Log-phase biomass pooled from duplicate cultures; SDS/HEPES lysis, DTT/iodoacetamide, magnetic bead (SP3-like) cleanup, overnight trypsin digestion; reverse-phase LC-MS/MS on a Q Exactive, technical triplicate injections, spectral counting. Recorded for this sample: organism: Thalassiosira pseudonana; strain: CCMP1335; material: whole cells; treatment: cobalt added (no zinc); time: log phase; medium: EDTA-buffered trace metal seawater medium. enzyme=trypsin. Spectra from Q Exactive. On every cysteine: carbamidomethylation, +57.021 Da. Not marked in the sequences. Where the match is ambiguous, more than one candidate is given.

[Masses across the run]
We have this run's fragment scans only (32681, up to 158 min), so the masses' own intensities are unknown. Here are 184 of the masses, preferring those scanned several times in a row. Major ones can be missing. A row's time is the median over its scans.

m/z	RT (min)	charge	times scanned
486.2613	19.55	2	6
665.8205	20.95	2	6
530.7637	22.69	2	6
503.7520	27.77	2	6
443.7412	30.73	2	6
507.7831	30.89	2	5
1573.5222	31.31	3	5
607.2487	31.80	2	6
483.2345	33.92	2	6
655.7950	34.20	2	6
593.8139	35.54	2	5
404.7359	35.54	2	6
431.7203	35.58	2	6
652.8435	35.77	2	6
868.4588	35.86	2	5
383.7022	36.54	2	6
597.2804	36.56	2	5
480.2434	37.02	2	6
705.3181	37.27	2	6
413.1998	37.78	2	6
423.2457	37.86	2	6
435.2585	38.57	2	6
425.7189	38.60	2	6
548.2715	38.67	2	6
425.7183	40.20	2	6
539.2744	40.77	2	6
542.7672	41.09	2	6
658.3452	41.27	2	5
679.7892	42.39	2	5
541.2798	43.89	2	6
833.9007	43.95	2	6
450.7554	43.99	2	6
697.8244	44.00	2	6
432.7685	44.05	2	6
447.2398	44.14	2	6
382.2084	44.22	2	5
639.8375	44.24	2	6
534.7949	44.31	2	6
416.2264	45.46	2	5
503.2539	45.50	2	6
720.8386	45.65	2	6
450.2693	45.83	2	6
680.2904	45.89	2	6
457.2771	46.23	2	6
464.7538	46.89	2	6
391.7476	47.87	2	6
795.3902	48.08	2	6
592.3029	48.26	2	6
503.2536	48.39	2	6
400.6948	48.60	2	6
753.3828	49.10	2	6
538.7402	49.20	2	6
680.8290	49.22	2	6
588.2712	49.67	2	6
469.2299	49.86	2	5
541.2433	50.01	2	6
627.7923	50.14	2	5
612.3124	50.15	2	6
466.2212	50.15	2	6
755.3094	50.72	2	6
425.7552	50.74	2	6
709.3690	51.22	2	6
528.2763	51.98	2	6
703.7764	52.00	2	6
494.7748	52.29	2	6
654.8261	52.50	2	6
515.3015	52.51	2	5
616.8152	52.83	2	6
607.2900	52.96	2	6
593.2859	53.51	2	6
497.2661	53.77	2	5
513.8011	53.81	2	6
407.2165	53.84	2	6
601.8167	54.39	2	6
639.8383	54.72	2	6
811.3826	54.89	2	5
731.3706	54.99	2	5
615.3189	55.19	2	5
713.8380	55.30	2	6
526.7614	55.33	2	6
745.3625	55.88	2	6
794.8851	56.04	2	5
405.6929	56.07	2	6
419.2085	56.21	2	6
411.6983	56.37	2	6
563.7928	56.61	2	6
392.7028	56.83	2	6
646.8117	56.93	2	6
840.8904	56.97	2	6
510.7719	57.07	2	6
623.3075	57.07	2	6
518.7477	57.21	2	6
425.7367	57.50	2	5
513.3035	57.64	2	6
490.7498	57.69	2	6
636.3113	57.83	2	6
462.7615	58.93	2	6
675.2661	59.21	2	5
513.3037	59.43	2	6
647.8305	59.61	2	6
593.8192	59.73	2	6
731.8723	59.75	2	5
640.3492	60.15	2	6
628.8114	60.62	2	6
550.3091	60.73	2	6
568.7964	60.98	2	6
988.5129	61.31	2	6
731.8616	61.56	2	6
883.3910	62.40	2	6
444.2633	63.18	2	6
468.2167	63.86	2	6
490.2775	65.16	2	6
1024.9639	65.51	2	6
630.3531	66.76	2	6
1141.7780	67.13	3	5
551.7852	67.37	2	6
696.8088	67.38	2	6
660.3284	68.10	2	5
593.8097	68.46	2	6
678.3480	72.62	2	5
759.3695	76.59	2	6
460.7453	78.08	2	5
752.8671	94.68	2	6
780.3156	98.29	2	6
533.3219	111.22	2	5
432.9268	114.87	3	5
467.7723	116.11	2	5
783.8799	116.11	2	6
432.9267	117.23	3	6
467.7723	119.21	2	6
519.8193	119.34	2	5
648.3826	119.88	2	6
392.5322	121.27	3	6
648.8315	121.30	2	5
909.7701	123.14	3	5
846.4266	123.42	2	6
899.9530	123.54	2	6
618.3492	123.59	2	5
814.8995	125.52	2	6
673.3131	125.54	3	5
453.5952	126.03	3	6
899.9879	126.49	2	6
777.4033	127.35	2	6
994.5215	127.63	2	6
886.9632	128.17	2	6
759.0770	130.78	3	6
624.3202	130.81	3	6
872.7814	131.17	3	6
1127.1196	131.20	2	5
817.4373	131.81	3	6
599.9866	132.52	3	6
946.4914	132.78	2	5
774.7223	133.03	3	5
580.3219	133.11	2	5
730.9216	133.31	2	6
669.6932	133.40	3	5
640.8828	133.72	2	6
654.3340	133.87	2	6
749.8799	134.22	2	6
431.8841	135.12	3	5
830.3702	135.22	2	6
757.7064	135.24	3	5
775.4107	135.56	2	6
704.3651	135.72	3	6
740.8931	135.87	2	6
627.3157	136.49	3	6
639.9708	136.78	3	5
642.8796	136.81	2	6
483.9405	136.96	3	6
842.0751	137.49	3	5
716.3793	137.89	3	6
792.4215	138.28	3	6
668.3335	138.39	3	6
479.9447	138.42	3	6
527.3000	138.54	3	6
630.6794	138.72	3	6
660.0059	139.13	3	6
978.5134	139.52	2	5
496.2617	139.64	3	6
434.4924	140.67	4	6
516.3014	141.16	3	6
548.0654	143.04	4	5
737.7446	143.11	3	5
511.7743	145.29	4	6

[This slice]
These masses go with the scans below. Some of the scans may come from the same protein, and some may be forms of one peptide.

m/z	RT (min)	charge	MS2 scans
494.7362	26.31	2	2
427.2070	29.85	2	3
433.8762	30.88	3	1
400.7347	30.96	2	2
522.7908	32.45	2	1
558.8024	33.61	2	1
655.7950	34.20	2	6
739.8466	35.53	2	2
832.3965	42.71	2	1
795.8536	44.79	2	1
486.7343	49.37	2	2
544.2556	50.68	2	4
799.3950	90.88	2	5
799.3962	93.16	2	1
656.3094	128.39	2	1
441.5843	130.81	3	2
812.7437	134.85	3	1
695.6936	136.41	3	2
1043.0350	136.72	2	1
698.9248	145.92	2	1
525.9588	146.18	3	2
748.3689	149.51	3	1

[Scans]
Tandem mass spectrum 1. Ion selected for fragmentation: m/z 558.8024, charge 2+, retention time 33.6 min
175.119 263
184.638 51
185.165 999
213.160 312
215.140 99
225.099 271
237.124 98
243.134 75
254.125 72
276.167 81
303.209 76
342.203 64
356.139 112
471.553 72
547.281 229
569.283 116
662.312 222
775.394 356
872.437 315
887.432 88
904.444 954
Likeliest peptide: VIEIDDEKR (90%)
Protein: 40S ribosomal protein S6 (RS6, B8CCL8, Thalassiosira pseudonana)
Explained peaks: 175.119 -> y1, 547.281 -> y4, 662.312 -> y5, 775.394 -> y6, 904.444 -> y7, 213.160 -> b2, 342.203 -> b3, 185.165 -> a2, 215.140 -> int. IE-CO, 243.134 -> int. IE

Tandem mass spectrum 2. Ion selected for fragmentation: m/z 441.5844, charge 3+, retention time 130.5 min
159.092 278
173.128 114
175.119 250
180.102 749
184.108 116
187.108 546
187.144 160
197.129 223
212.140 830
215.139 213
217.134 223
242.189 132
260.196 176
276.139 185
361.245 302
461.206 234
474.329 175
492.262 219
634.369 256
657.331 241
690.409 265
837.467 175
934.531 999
Likeliest peptide: no peptide assigned

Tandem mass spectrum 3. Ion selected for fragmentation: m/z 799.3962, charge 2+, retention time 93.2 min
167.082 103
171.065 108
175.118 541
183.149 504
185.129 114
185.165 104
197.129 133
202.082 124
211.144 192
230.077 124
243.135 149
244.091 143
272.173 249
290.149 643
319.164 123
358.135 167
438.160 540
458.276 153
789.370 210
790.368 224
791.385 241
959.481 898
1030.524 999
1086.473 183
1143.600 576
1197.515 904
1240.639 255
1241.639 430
Likeliest peptide: AGDNPIAGLTDDSVPR (99%)
Protein: 40S ribosomal protein S6 (RS6, B8CCL8, Thalassiosira pseudonana)
Explained peaks: 175.118 -> y1, 272.173 -> y2, 458.276 -> y4, 789.370 -> y7, 959.481 -> y9, 1030.524 -> y10, 1143.600 -> y11, 1240.639 -> y12, 244.091 -> b3, 358.135 -> b4, 438.160 -> b5-NH3, 183.149 -> int. PI-CO, 185.129 -> int. IA, 197.129 -> int. VP, 202.082 -> int. DN-CO, 211.144 -> int. PI, 230.077 -> int. DN

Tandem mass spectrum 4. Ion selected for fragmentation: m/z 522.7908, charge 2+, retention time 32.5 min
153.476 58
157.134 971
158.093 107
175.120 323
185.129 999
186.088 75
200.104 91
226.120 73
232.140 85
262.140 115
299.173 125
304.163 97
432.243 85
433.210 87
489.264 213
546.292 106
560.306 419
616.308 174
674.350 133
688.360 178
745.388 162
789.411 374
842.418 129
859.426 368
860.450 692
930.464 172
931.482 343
Likeliest peptide: LAATQAGGLDK (99%)
Protein: Major facilitator superfamily (MFS) profile domain-containing protein (THAPSDRAFT_23782, B8C718, Thalassiosira pseudonana)
Explained peaks: 262.140 -> y2, 432.243 -> y4, 489.264 -> y5, 560.306 -> y6, 688.360 -> y7, 789.411 -> y8, 860.450 -> y9, 931.482 -> y10, 185.129 -> b2, 157.134 -> a2, 186.088 -> int. AGG, 200.104 -> int. QA, 299.173 -> int. AGGL

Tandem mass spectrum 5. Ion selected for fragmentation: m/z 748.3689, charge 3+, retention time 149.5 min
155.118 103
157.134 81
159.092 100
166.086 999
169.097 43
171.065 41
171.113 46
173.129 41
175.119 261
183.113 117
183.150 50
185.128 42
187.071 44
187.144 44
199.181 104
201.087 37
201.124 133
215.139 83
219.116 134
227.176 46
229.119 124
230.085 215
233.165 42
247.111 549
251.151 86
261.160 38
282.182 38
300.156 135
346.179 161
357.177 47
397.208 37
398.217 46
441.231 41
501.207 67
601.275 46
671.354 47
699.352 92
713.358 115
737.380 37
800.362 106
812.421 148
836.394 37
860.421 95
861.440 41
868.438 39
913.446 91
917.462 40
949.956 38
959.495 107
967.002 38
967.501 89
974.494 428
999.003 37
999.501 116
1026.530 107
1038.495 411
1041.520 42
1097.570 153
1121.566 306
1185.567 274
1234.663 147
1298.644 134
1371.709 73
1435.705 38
Likeliest peptide: VM(ox)VVDTFHLFPETM(ox)EFLR (90%)
Protein: Phosphoadenosine-phosphosulphate reductase (THAPSDRAFT_24887, B8CCL3, Thalassiosira pseudonana)
Explained peaks: 175.119 -> y1, 1038.495 -> y8, 1185.567 -> y9, 1298.644 -> y10, 1435.705 -> y11, 999.003 -> y16²⁺, 247.111 -> b2, 346.179 -> b3, 974.494 -> y8-CH4SO, 1121.566 -> y9-CH4SO, 1371.709 -> y11-CH4SO, 967.002 -> y16-CH4SO²⁺, 183.113 -> b2-CH4SO, 282.182 -> b3-CH4SO, 219.116 -> a2, 398.217 -> int. FHL, 501.207 -> int. DTFH

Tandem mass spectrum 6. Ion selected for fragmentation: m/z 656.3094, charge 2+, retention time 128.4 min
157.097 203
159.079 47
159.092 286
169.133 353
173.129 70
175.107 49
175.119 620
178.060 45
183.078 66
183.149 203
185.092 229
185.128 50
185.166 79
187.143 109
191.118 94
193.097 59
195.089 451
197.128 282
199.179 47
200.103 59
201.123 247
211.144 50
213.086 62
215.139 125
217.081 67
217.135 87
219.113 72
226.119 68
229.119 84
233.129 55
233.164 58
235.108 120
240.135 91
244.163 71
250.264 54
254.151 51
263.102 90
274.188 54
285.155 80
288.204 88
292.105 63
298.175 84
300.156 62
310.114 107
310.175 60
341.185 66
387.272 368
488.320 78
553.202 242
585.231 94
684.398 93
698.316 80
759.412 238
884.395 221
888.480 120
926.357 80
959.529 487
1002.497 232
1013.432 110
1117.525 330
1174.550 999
Likeliest peptide: SPIEWLDCYK with an M+1 precursor (90%)
Protein: Glycoside hydrolase family 5 domain-containing protein (THAPSDRAFT_25507, B8LDK2, Thalassiosira pseudonana)
Explained peaks: 310.175 -> y2, 585.231 -> y4, 698.316 -> y5, 884.395 -> y6, 1013.432 -> y7, 185.092 -> b2, 298.175 -> b3, 157.097 -> a2, 159.092 -> imm(W)

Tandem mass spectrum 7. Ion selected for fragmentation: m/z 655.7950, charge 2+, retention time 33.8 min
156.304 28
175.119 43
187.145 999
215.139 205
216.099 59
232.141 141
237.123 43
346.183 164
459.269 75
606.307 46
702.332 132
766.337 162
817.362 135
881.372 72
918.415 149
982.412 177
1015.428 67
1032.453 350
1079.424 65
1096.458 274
Likeliest peptide: TLNTDCM(ox)INGR (99%)
Protein: Phosphoadenosine-phosphosulphate reductase (THAPSDRAFT_24887, B8CCL3, Thalassiosira pseudonana)
Explained peaks: 175.119 -> y1, 232.141 -> y2, 346.183 -> y3, 459.269 -> y4, 606.307 -> y5, 766.337 -> y6, 881.372 -> y7, 982.412 -> y8, 1096.458 -> y9, 215.139 -> b2, 817.362 -> y7-CH4SO, 918.415 -> y8-CH4SO, 1032.453 -> y9-CH4SO, 1079.424 -> y9-NH3, 187.145 -> a2, 216.099 -> int. NT

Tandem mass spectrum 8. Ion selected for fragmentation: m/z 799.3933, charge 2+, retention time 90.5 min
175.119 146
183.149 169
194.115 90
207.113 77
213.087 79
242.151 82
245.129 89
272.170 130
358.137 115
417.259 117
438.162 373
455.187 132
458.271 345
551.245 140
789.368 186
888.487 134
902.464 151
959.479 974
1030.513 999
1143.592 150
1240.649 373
Same precursor as scan 3, but 3 min earlier. The peaks in common include scan 3's y1, y2, y4, y7, y9, y10, y11 and y12.
Likeliest peptide: AGDNPIAGLTDDSVPR (99%)
Protein: 40S ribosomal protein S6 (RS6, B8CCL8, Thalassiosira pseudonana)
Explained peaks: 175.119 -> y1, 272.170 -> y2, 458.271 -> y4, 789.368 -> y7, 902.464 -> y8, 959.479 -> y9, 1030.513 -> y10, 1143.592 -> y11, 1240.649 -> y12, 358.137 -> b4, 455.187 -> b5, 438.162 -> b5-NH3, 551.245 -> b6-NH3, 242.151 -> int. IAG

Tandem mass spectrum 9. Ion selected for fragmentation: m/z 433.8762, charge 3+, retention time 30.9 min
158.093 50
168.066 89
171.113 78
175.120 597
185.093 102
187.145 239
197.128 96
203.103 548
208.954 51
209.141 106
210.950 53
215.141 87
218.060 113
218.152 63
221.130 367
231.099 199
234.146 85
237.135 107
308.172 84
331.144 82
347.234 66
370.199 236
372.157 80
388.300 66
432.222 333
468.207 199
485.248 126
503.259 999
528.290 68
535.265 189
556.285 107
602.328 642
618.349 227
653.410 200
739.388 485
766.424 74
Likeliest peptide: TECGIHVAGAER (99%)
Protein: Phosphoadenosine-phosphosulphate reductase (THAPSDRAFT_24887, B8CCL3, Thalassiosira pseudonana)
Explained peaks: 175.120 -> y1, 432.222 -> y4, 503.259 -> y5, 602.328 -> y6, 739.388 -> y7, 370.199 -> y7²⁺, 535.265 -> y10²⁺, 231.099 -> b2, 158.093 -> y1-NH3, 485.248 -> y5-H2O, 203.103 -> a2, 171.113 -> int. GI, 209.141 -> int. HV-CO, 218.060 -> int. CG, 237.135 -> int. HV, 308.172 -> int. GIH, 331.144 -> int. CGI, 468.207 -> int. CGIH

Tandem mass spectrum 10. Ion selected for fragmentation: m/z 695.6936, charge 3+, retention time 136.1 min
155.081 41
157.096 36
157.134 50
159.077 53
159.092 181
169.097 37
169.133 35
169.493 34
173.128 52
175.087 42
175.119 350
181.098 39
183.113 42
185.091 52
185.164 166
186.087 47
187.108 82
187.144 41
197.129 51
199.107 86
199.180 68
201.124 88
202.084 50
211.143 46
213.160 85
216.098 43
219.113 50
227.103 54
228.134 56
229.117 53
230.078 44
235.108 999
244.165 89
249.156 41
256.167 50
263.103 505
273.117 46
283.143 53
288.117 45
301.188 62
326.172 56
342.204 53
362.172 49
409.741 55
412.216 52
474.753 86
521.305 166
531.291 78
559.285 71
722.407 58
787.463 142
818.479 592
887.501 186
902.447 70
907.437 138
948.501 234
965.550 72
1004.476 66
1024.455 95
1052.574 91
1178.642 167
Likeliest peptide: DFVSANLNTASFPTVNFIK (90%)
Protein: Phosphoadenosine-phosphosulphate reductase (THAPSDRAFT_24887, B8CCL3, Thalassiosira pseudonana)
Explained peaks: 521.305 -> y4, 818.479 -> y7, 409.741 -> y7²⁺, 965.550 -> y8, 1052.574 -> y9, 263.103 -> b2, 362.172 -> b3, 948.501 -> y8-NH3, 235.108 -> a2, 159.077 -> int. SA, 169.097 -> int. VS-H2O, 173.128 -> int. TV-CO, 181.098 -> int. PT-H2O, 183.113 -> int. TV-H2O, 186.087 -> int. AN, 187.108 -> int. VS, 199.107 -> int. PT, 201.124 -> int. TV, 216.098 -> int. NT, 228.134 -> int. NL, 273.117 -> int. SAN, 559.285 -> int. PTVNF

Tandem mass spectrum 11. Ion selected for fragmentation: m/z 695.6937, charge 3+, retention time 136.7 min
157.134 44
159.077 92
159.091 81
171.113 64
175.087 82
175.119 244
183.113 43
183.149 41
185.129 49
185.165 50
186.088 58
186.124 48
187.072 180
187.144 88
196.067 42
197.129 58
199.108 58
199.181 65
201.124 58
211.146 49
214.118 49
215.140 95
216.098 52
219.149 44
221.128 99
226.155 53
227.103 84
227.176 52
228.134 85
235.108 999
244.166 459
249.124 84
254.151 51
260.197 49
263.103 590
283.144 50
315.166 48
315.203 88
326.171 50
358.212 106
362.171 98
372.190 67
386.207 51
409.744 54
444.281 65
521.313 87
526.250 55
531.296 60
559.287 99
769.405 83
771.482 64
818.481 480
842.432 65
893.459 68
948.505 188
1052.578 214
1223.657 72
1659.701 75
Same precursor as scan 10. Recurring here: scan 10's b2, b3, y4, y7, y7²⁺ and y9.
Likeliest peptide: DFVSANLNTASFPTVNFIK (90%)
Protein: Phosphoadenosine-phosphosulphate reductase (THAPSDRAFT_24887, B8CCL3, Thalassiosira pseudonana)
Explained peaks: 260.197 -> y2, 521.313 -> y4, 818.481 -> y7, 409.744 -> y7²⁺, 1052.578 -> y9, 263.103 -> b2, 362.171 -> b3, 948.505 -> y8-NH3, 235.108 -> a2, 159.077 -> int. SA, 171.113 -> int. PT-CO, 183.113 -> int. TV-H2O, 186.088 -> int. AN, 186.124 -> int. VN-CO, 199.108 -> int. PT, 201.124 -> int. TV, 214.118 -> int. VN, 216.098 -> int. NT, 228.134 -> int. NL, 315.166 -> int. TVN, 372.190 -> int. VSAN, 386.207 -> int. SANL, 559.287 -> int. PTVNF

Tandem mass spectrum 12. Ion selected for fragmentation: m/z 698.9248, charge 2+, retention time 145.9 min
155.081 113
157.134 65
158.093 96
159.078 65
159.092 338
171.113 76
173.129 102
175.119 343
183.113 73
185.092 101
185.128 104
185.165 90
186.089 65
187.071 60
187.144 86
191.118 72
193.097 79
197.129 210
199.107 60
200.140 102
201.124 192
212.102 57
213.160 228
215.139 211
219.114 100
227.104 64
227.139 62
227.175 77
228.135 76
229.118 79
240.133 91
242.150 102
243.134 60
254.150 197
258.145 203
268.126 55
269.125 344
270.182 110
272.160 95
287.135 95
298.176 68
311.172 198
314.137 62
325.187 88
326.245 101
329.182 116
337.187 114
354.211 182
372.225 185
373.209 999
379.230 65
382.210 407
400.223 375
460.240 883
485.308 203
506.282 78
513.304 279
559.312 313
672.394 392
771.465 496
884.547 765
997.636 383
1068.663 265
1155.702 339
Likeliest peptide: AGLSAIIVLVSPEK (99%)
Protein: Glycoside hydrolase family 5 domain-containing protein (THAPSDRAFT_25507, B8LDK2, Thalassiosira pseudonana)
Explained peaks: 373.209 -> y3, 460.240 -> y4, 559.312 -> y5, 672.394 -> y6, 771.465 -> y7, 884.547 -> y8, 997.636 -> y9, 1068.663 -> y10, 1155.702 -> y11, 242.150 -> b3, 329.182 -> b4, 400.223 -> b5, 513.304 -> b6, 258.145 -> y2-H2O, 311.172 -> b4-H2O, 382.210 -> b5-H2O, 372.225 -> a5, 485.308 -> a6, 157.134 -> int. AI-CO, 159.078 -> int. SA, 171.113 -> int. GL, 173.129 -> int. LS-CO, 183.113 -> int. LS-H2O, 185.092 -> int. SP, 185.128 -> int. AI, 185.165 -> int. IV-CO, 199.107 -> int. PE-CO, 201.124 -> int. LS, 213.160 -> int. IV, 227.104 -> int. PE, 227.175 -> int. II, 254.150 -> int. LSA-H2O, 272.160 -> int. LSA, 314.137 -> int. SPE, 326.245 -> int. IIV

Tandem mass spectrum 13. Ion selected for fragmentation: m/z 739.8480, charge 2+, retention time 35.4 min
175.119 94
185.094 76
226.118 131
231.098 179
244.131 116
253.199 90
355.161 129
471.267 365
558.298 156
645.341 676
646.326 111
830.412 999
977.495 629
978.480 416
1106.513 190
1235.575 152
Likeliest peptide: AATEEFGQSSPQAR (99%)
Protein: CP12 domain-containing protein (THAPSDRAFT_20804, B8BQS1, Thalassiosira pseudonana)
Explained peaks: 175.119 -> y1, 471.267 -> y4, 558.298 -> y5, 645.341 -> y6, 830.412 -> y8, 977.495 -> y9, 1106.513 -> y10, 1235.575 -> y11, 244.131 -> b3, 226.118 -> b3-H2O, 355.161 -> b4-H2O, 185.094 -> int. SP, 231.098 -> int. TE

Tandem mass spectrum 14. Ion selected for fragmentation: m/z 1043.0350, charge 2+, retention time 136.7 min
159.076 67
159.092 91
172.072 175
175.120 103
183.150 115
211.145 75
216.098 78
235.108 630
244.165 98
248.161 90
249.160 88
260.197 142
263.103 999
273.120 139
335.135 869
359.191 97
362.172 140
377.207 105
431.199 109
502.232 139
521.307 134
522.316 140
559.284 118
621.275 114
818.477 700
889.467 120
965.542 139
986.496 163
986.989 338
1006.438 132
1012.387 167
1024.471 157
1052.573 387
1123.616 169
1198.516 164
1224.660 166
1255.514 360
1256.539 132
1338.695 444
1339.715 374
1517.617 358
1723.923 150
Same neutral mass as scan 10, in a different charge state. Shared peaks include that scan's b2, b3, y4, y7, y8 and y9.
Likeliest peptide: DFVSANLNTASFPTVNFIK (99%)
Protein: Phosphoadenosine-phosphosulphate reductase (THAPSDRAFT_24887, B8CCL3, Thalassiosira pseudonana)
Explained peaks: 260.197 -> y2, 521.307 -> y4, 818.477 -> y7, 965.542 -> y8, 1052.573 -> y9, 1123.616 -> y10, 1224.660 -> y11, 1338.695 -> y12, 1723.923 -> y16, 263.103 -> b2, 362.172 -> b3, 431.199 -> b4-H2O, 502.232 -> b5-H2O, 235.108 -> a2, 159.076 -> int. SA, 216.098 -> int. NT, 273.120 -> int. SAN, 559.284 -> int. PTVNF

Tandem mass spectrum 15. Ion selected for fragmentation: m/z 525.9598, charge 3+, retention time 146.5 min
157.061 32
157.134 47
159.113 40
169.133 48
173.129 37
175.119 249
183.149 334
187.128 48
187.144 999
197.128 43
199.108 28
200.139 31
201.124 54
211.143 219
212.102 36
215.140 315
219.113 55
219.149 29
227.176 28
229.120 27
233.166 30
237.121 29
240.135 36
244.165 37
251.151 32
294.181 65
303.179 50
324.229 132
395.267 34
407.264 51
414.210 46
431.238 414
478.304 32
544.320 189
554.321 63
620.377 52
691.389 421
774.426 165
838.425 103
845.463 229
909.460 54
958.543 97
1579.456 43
Likeliest peptide: TLEPILAM(ox)FIQQR (99%)
Protein: assimilatory sulfite reductase (ferredoxin) (THAPSDRAFT_270365, B8BZI8, Thalassiosira pseudonana)
Explained peaks: 175.119 -> y1, 303.179 -> y2, 431.238 -> y3, 544.320 -> y4, 691.389 -> y5, 838.425 -> y6, 909.460 -> y7, 215.140 -> b2, 554.321 -> b5, 414.210 -> y3-NH3, 774.426 -> y6-CH4SO, 845.463 -> y7-CH4SO, 958.543 -> y8-CH4SO, 197.128 -> b2-H2O, 187.144 -> a2, 183.149 -> int. PI-CO, 211.143 -> int. PI, 227.176 -> int. IL, 324.229 -> int. PIL, 395.267 -> int. PILA

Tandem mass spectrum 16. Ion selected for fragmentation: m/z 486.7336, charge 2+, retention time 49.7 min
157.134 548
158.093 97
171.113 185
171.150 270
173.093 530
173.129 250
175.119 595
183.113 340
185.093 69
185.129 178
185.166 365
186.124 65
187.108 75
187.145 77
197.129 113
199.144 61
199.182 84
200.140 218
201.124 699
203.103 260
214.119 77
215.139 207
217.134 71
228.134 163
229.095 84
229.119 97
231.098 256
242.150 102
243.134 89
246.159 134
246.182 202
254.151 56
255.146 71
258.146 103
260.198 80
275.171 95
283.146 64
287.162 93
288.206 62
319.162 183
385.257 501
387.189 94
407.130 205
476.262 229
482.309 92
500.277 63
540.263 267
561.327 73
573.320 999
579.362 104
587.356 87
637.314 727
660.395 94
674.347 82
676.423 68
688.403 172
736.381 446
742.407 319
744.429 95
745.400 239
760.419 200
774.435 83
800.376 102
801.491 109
Likeliest peptide: TAYPFM(ox)AR (98%)
Protein: assimilatory sulfite reductase (ferredoxin) (THAPSDRAFT_270365, B8BZI8, Thalassiosira pseudonana)
Explained peaks: 175.119 -> y1, 246.159 -> y2, 540.263 -> y4, 637.314 -> y5, 319.162 -> y5²⁺, 800.376 -> y6, 173.093 -> b2, 158.093 -> y1-NH3, 476.262 -> y4-CH4SO, 573.320 -> y5-CH4SO, 287.162 -> y5-CH4SO²⁺, 736.381 -> y6-CH4SO

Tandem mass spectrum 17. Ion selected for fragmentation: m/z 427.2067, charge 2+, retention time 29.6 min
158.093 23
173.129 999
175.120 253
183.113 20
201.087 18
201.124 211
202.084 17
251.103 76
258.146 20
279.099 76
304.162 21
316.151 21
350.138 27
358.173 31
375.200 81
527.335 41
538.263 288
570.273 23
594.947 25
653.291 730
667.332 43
Likeliest peptide: SIDYAER (99%)
Protein: RL8, ribosomal protein 8 (RL8, B8CCN2, Thalassiosira pseudonana)
Explained peaks: 175.120 -> y1, 304.162 -> y2, 375.200 -> y3, 538.263 -> y4, 653.291 -> y5, 201.124 -> b2, 316.151 -> b3, 158.093 -> y1-NH3, 358.173 -> y3-NH3, 183.113 -> b2-H2O, 173.129 -> a2, 201.087 -> int. AE, 251.103 -> int. DY-CO, 279.099 -> int. DY, 350.138 -> int. DYA

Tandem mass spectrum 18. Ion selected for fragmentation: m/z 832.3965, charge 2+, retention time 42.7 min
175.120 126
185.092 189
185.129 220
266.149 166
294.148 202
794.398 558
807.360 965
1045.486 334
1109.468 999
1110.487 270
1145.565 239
Likeliest peptide: LASPSVGSSAPDDSVM(ox)K (90%)
Protein: CP12 domain-containing protein (THAPSDRAFT_20804, B8BQS1, Thalassiosira pseudonana)
Explained peaks: 294.148 -> y2, 807.360 -> y7, 1109.468 -> y11, 185.129 -> b2, 1045.486 -> y11-CH4SO, 185.092 -> int. SP

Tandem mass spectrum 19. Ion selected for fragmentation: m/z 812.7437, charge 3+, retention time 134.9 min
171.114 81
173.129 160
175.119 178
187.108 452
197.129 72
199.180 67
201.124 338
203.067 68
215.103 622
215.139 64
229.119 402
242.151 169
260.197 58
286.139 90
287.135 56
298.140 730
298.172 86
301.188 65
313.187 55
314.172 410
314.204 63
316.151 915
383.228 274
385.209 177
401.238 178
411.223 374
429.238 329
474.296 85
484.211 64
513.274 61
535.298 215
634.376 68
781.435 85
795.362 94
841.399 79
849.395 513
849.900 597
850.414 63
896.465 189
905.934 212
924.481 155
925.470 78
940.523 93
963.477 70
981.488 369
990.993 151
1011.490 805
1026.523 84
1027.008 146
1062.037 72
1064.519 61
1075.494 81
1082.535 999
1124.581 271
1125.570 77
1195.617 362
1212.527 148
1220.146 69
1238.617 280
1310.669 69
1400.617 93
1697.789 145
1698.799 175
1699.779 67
Likeliest peptide: DVVAAGLLPSLSTHGDGASCLNGPK (99%)
Protein: Glycoside hydrolase family 5 domain-containing protein (THAPSDRAFT_25507, B8LDK2, Thalassiosira pseudonana)
Explained peaks: 301.188 -> y3, 1075.494 -> y11, 1212.527 -> y12, 1400.617 -> y14, 1697.789 -> y17, 849.395 -> y17²⁺, 905.934 -> y18²⁺, 990.993 -> y20²⁺, 1026.523 -> y21²⁺, 1062.037 -> y22²⁺, 215.103 -> b2, 314.172 -> b3, 385.209 -> b4, 513.274 -> b6, 1011.490 -> b21²⁺, 187.108 -> a2, 242.151 -> int. VAA, 313.187 -> int. AAGL, 849.900 -> y17²⁺+i, 1698.799 -> y17+i

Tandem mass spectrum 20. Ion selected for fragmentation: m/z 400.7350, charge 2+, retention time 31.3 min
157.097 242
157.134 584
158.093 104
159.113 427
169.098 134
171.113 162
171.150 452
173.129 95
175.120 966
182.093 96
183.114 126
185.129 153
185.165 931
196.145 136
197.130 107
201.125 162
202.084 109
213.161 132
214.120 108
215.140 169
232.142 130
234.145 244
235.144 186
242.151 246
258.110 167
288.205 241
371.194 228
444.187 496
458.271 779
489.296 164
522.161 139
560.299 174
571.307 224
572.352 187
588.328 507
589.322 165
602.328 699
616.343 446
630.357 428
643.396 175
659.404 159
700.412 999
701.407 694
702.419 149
Likeliest peptide: unidentified

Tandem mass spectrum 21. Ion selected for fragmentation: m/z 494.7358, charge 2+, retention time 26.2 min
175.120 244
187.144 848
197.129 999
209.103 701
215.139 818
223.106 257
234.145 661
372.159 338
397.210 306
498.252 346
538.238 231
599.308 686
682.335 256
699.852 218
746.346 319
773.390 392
Likeliest peptide: ELM(ox)TTYSK (99%)
Protein: 60S acidic ribosomal protein P0 (THAPSDRAFT_25812, B8CG46, Thalassiosira pseudonana)
Explained peaks: 234.145 -> y2, 397.210 -> y3, 498.252 -> y4, 599.308 -> y5, 746.346 -> y6, 372.159 -> b3-H2O, 215.139 -> a2

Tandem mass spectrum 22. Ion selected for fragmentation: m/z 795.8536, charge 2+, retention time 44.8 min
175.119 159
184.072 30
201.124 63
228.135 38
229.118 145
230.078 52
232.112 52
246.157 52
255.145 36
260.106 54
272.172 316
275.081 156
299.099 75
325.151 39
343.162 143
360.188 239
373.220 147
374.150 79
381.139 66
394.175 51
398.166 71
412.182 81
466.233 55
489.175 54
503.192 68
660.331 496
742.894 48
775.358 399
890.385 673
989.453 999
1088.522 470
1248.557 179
Likeliest peptide: LDNCVVDDGTETPR (99%)
Protein: Glycoside hydrolase family 5 domain-containing protein (THAPSDRAFT_25507, B8LDK2, Thalassiosira pseudonana)
Explained peaks: 175.119 -> y1, 272.172 -> y2, 373.220 -> y3, 660.331 -> y6, 775.358 -> y7, 890.385 -> y8, 989.453 -> y9, 1088.522 -> y10, 1248.557 -> y11, 229.118 -> b2, 343.162 -> b3, 503.192 -> b4, 255.145 -> y2-NH3, 325.151 -> b3-H2O, 201.124 -> a2, 230.078 -> int. DN, 232.112 -> int. CV-CO, 260.106 -> int. CV, 275.081 -> int. NC, 374.150 -> int. NCV, 489.175 -> int. DNCV

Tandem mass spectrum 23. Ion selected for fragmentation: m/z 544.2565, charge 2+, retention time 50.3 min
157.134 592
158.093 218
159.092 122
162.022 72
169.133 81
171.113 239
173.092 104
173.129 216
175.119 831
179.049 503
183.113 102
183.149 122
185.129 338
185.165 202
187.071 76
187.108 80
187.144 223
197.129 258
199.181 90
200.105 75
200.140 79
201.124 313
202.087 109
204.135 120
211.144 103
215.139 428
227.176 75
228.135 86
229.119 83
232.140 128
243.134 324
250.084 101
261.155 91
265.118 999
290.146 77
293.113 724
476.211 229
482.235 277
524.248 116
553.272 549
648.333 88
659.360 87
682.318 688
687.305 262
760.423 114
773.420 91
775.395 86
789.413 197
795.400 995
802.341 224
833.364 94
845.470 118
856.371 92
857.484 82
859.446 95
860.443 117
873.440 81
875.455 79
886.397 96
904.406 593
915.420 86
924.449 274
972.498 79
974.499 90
Likeliest peptide: ATLDYAYDR (90%)
Protein: Uncharacterized protein (THAPSDRAFT_985, B8BT04, Thalassiosira pseudonana)
Explained peaks: 175.119 -> y1, 290.146 -> y2, 524.248 -> y4, 687.305 -> y5, 802.341 -> y6, 915.420 -> y7, 173.092 -> b2, 158.093 -> y1-NH3

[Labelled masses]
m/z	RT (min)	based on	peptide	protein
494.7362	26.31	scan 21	ELM(ox)TTYSK	60S acidic ribosomal protein P0 (B8CG46)
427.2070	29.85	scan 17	SIDYAER	RL8
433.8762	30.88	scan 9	TECGIHVAGAER	Phosphoadenosine-phosphosulphate reductase (B8CCL3)
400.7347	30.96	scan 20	no label	-
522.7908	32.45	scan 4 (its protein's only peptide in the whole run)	LAATQAGGLDK	Major facilitator superfamily (MFS) profile domain-containing protein (B8C718) (rests on one peptide)
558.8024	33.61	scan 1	VIEIDDEKR	RS6
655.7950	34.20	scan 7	TLNTDCM(ox)INGR	Phosphoadenosine-phosphosulphate reductase (B8CCL3)
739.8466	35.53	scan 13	AATEEFGQSSPQAR	CP12 domain-containing protein (B8BQS1)
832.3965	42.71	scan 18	LASPSVGSSAPDDSVM(ox)K	CP12 domain-containing protein (B8BQS1)
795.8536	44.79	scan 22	LDNCVVDDGTETPR	Glycoside hydrolase family 5 domain-containing protein (B8LDK2)
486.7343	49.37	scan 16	TAYPFM(ox)AR	assimilatory sulfite reductase (ferredoxin) (B8BZI8)
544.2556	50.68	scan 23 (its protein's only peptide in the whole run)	ATLDYAYDR	Uncharacterized protein (B8BT04) (rests on one peptide)
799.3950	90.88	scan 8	AGDNPIAGLTDDSVPR	RS6
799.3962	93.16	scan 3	AGDNPIAGLTDDSVPR	RS6
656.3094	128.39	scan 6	SPIEWLDCYK with an M+1 precursor	Glycoside hydrolase family 5 domain-containing protein (B8LDK2)
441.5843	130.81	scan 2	no label	-
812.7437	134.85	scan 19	DVVAAGLLPSLSTHGDGASCLNGPK	Glycoside hydrolase family 5 domain-containing protein (B8LDK2)
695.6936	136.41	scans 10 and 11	DFVSANLNTASFPTVNFIK	Phosphoadenosine-phosphosulphate reductase (B8CCL3)
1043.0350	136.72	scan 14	DFVSANLNTASFPTVNFIK	Phosphoadenosine-phosphosulphate reductase (B8CCL3)
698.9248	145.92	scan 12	AGLSAIIVLVSPEK	Glycoside hydrolase family 5 domain-containing protein (B8LDK2)
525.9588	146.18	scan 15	TLEPILAM(ox)FIQQR	assimilatory sulfite reductase (ferredoxin) (B8BZI8)
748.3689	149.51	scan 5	VM(ox)VVDTFHLFPETM(ox)EFLR	Phosphoadenosine-phosphosulphate reductase (B8CCL3)

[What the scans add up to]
- Scans 1, 3 and 8: 2 peptides of 40S ribosomal protein S6 (RS6, B8CCL8, Thalassiosira pseudonana). These scans cover residues 15-23 and 116-131 of its 243 residues.
- Scans 5, 7, 9, 10, 11 and 14: 4 peptides of Phosphoadenosine-phosphosulphate reductase (THAPSDRAFT_24887, B8CCL3, Thalassiosira pseudonana). These scans cover residues 117-134, 191-201, 312-323 and 394-412 of its 438 residues.
- Scans 6, 12, 19 and 22: 4 peptides of Glycoside hydrolase family 5 domain-containing protein (THAPSDRAFT_25507, B8LDK2, Thalassiosira pseudonana). These scans cover residues 125-138, 222-235, 346-355 and 446-470 of its 565 residues.
- Scans 13 and 18: 2 peptides of CP12 domain-containing protein (THAPSDRAFT_20804, B8BQS1, Thalassiosira pseudonana). These scans cover residues 115-131 and 139-152 of its 197 residues.
- Scans 15 and 16: 2 peptides of assimilatory sulfite reductase (ferredoxin) (THAPSDRAFT_270365, B8BZI8, Thalassiosira pseudonana). These scans cover residues 623-630 and 639-651 of its 683 residues.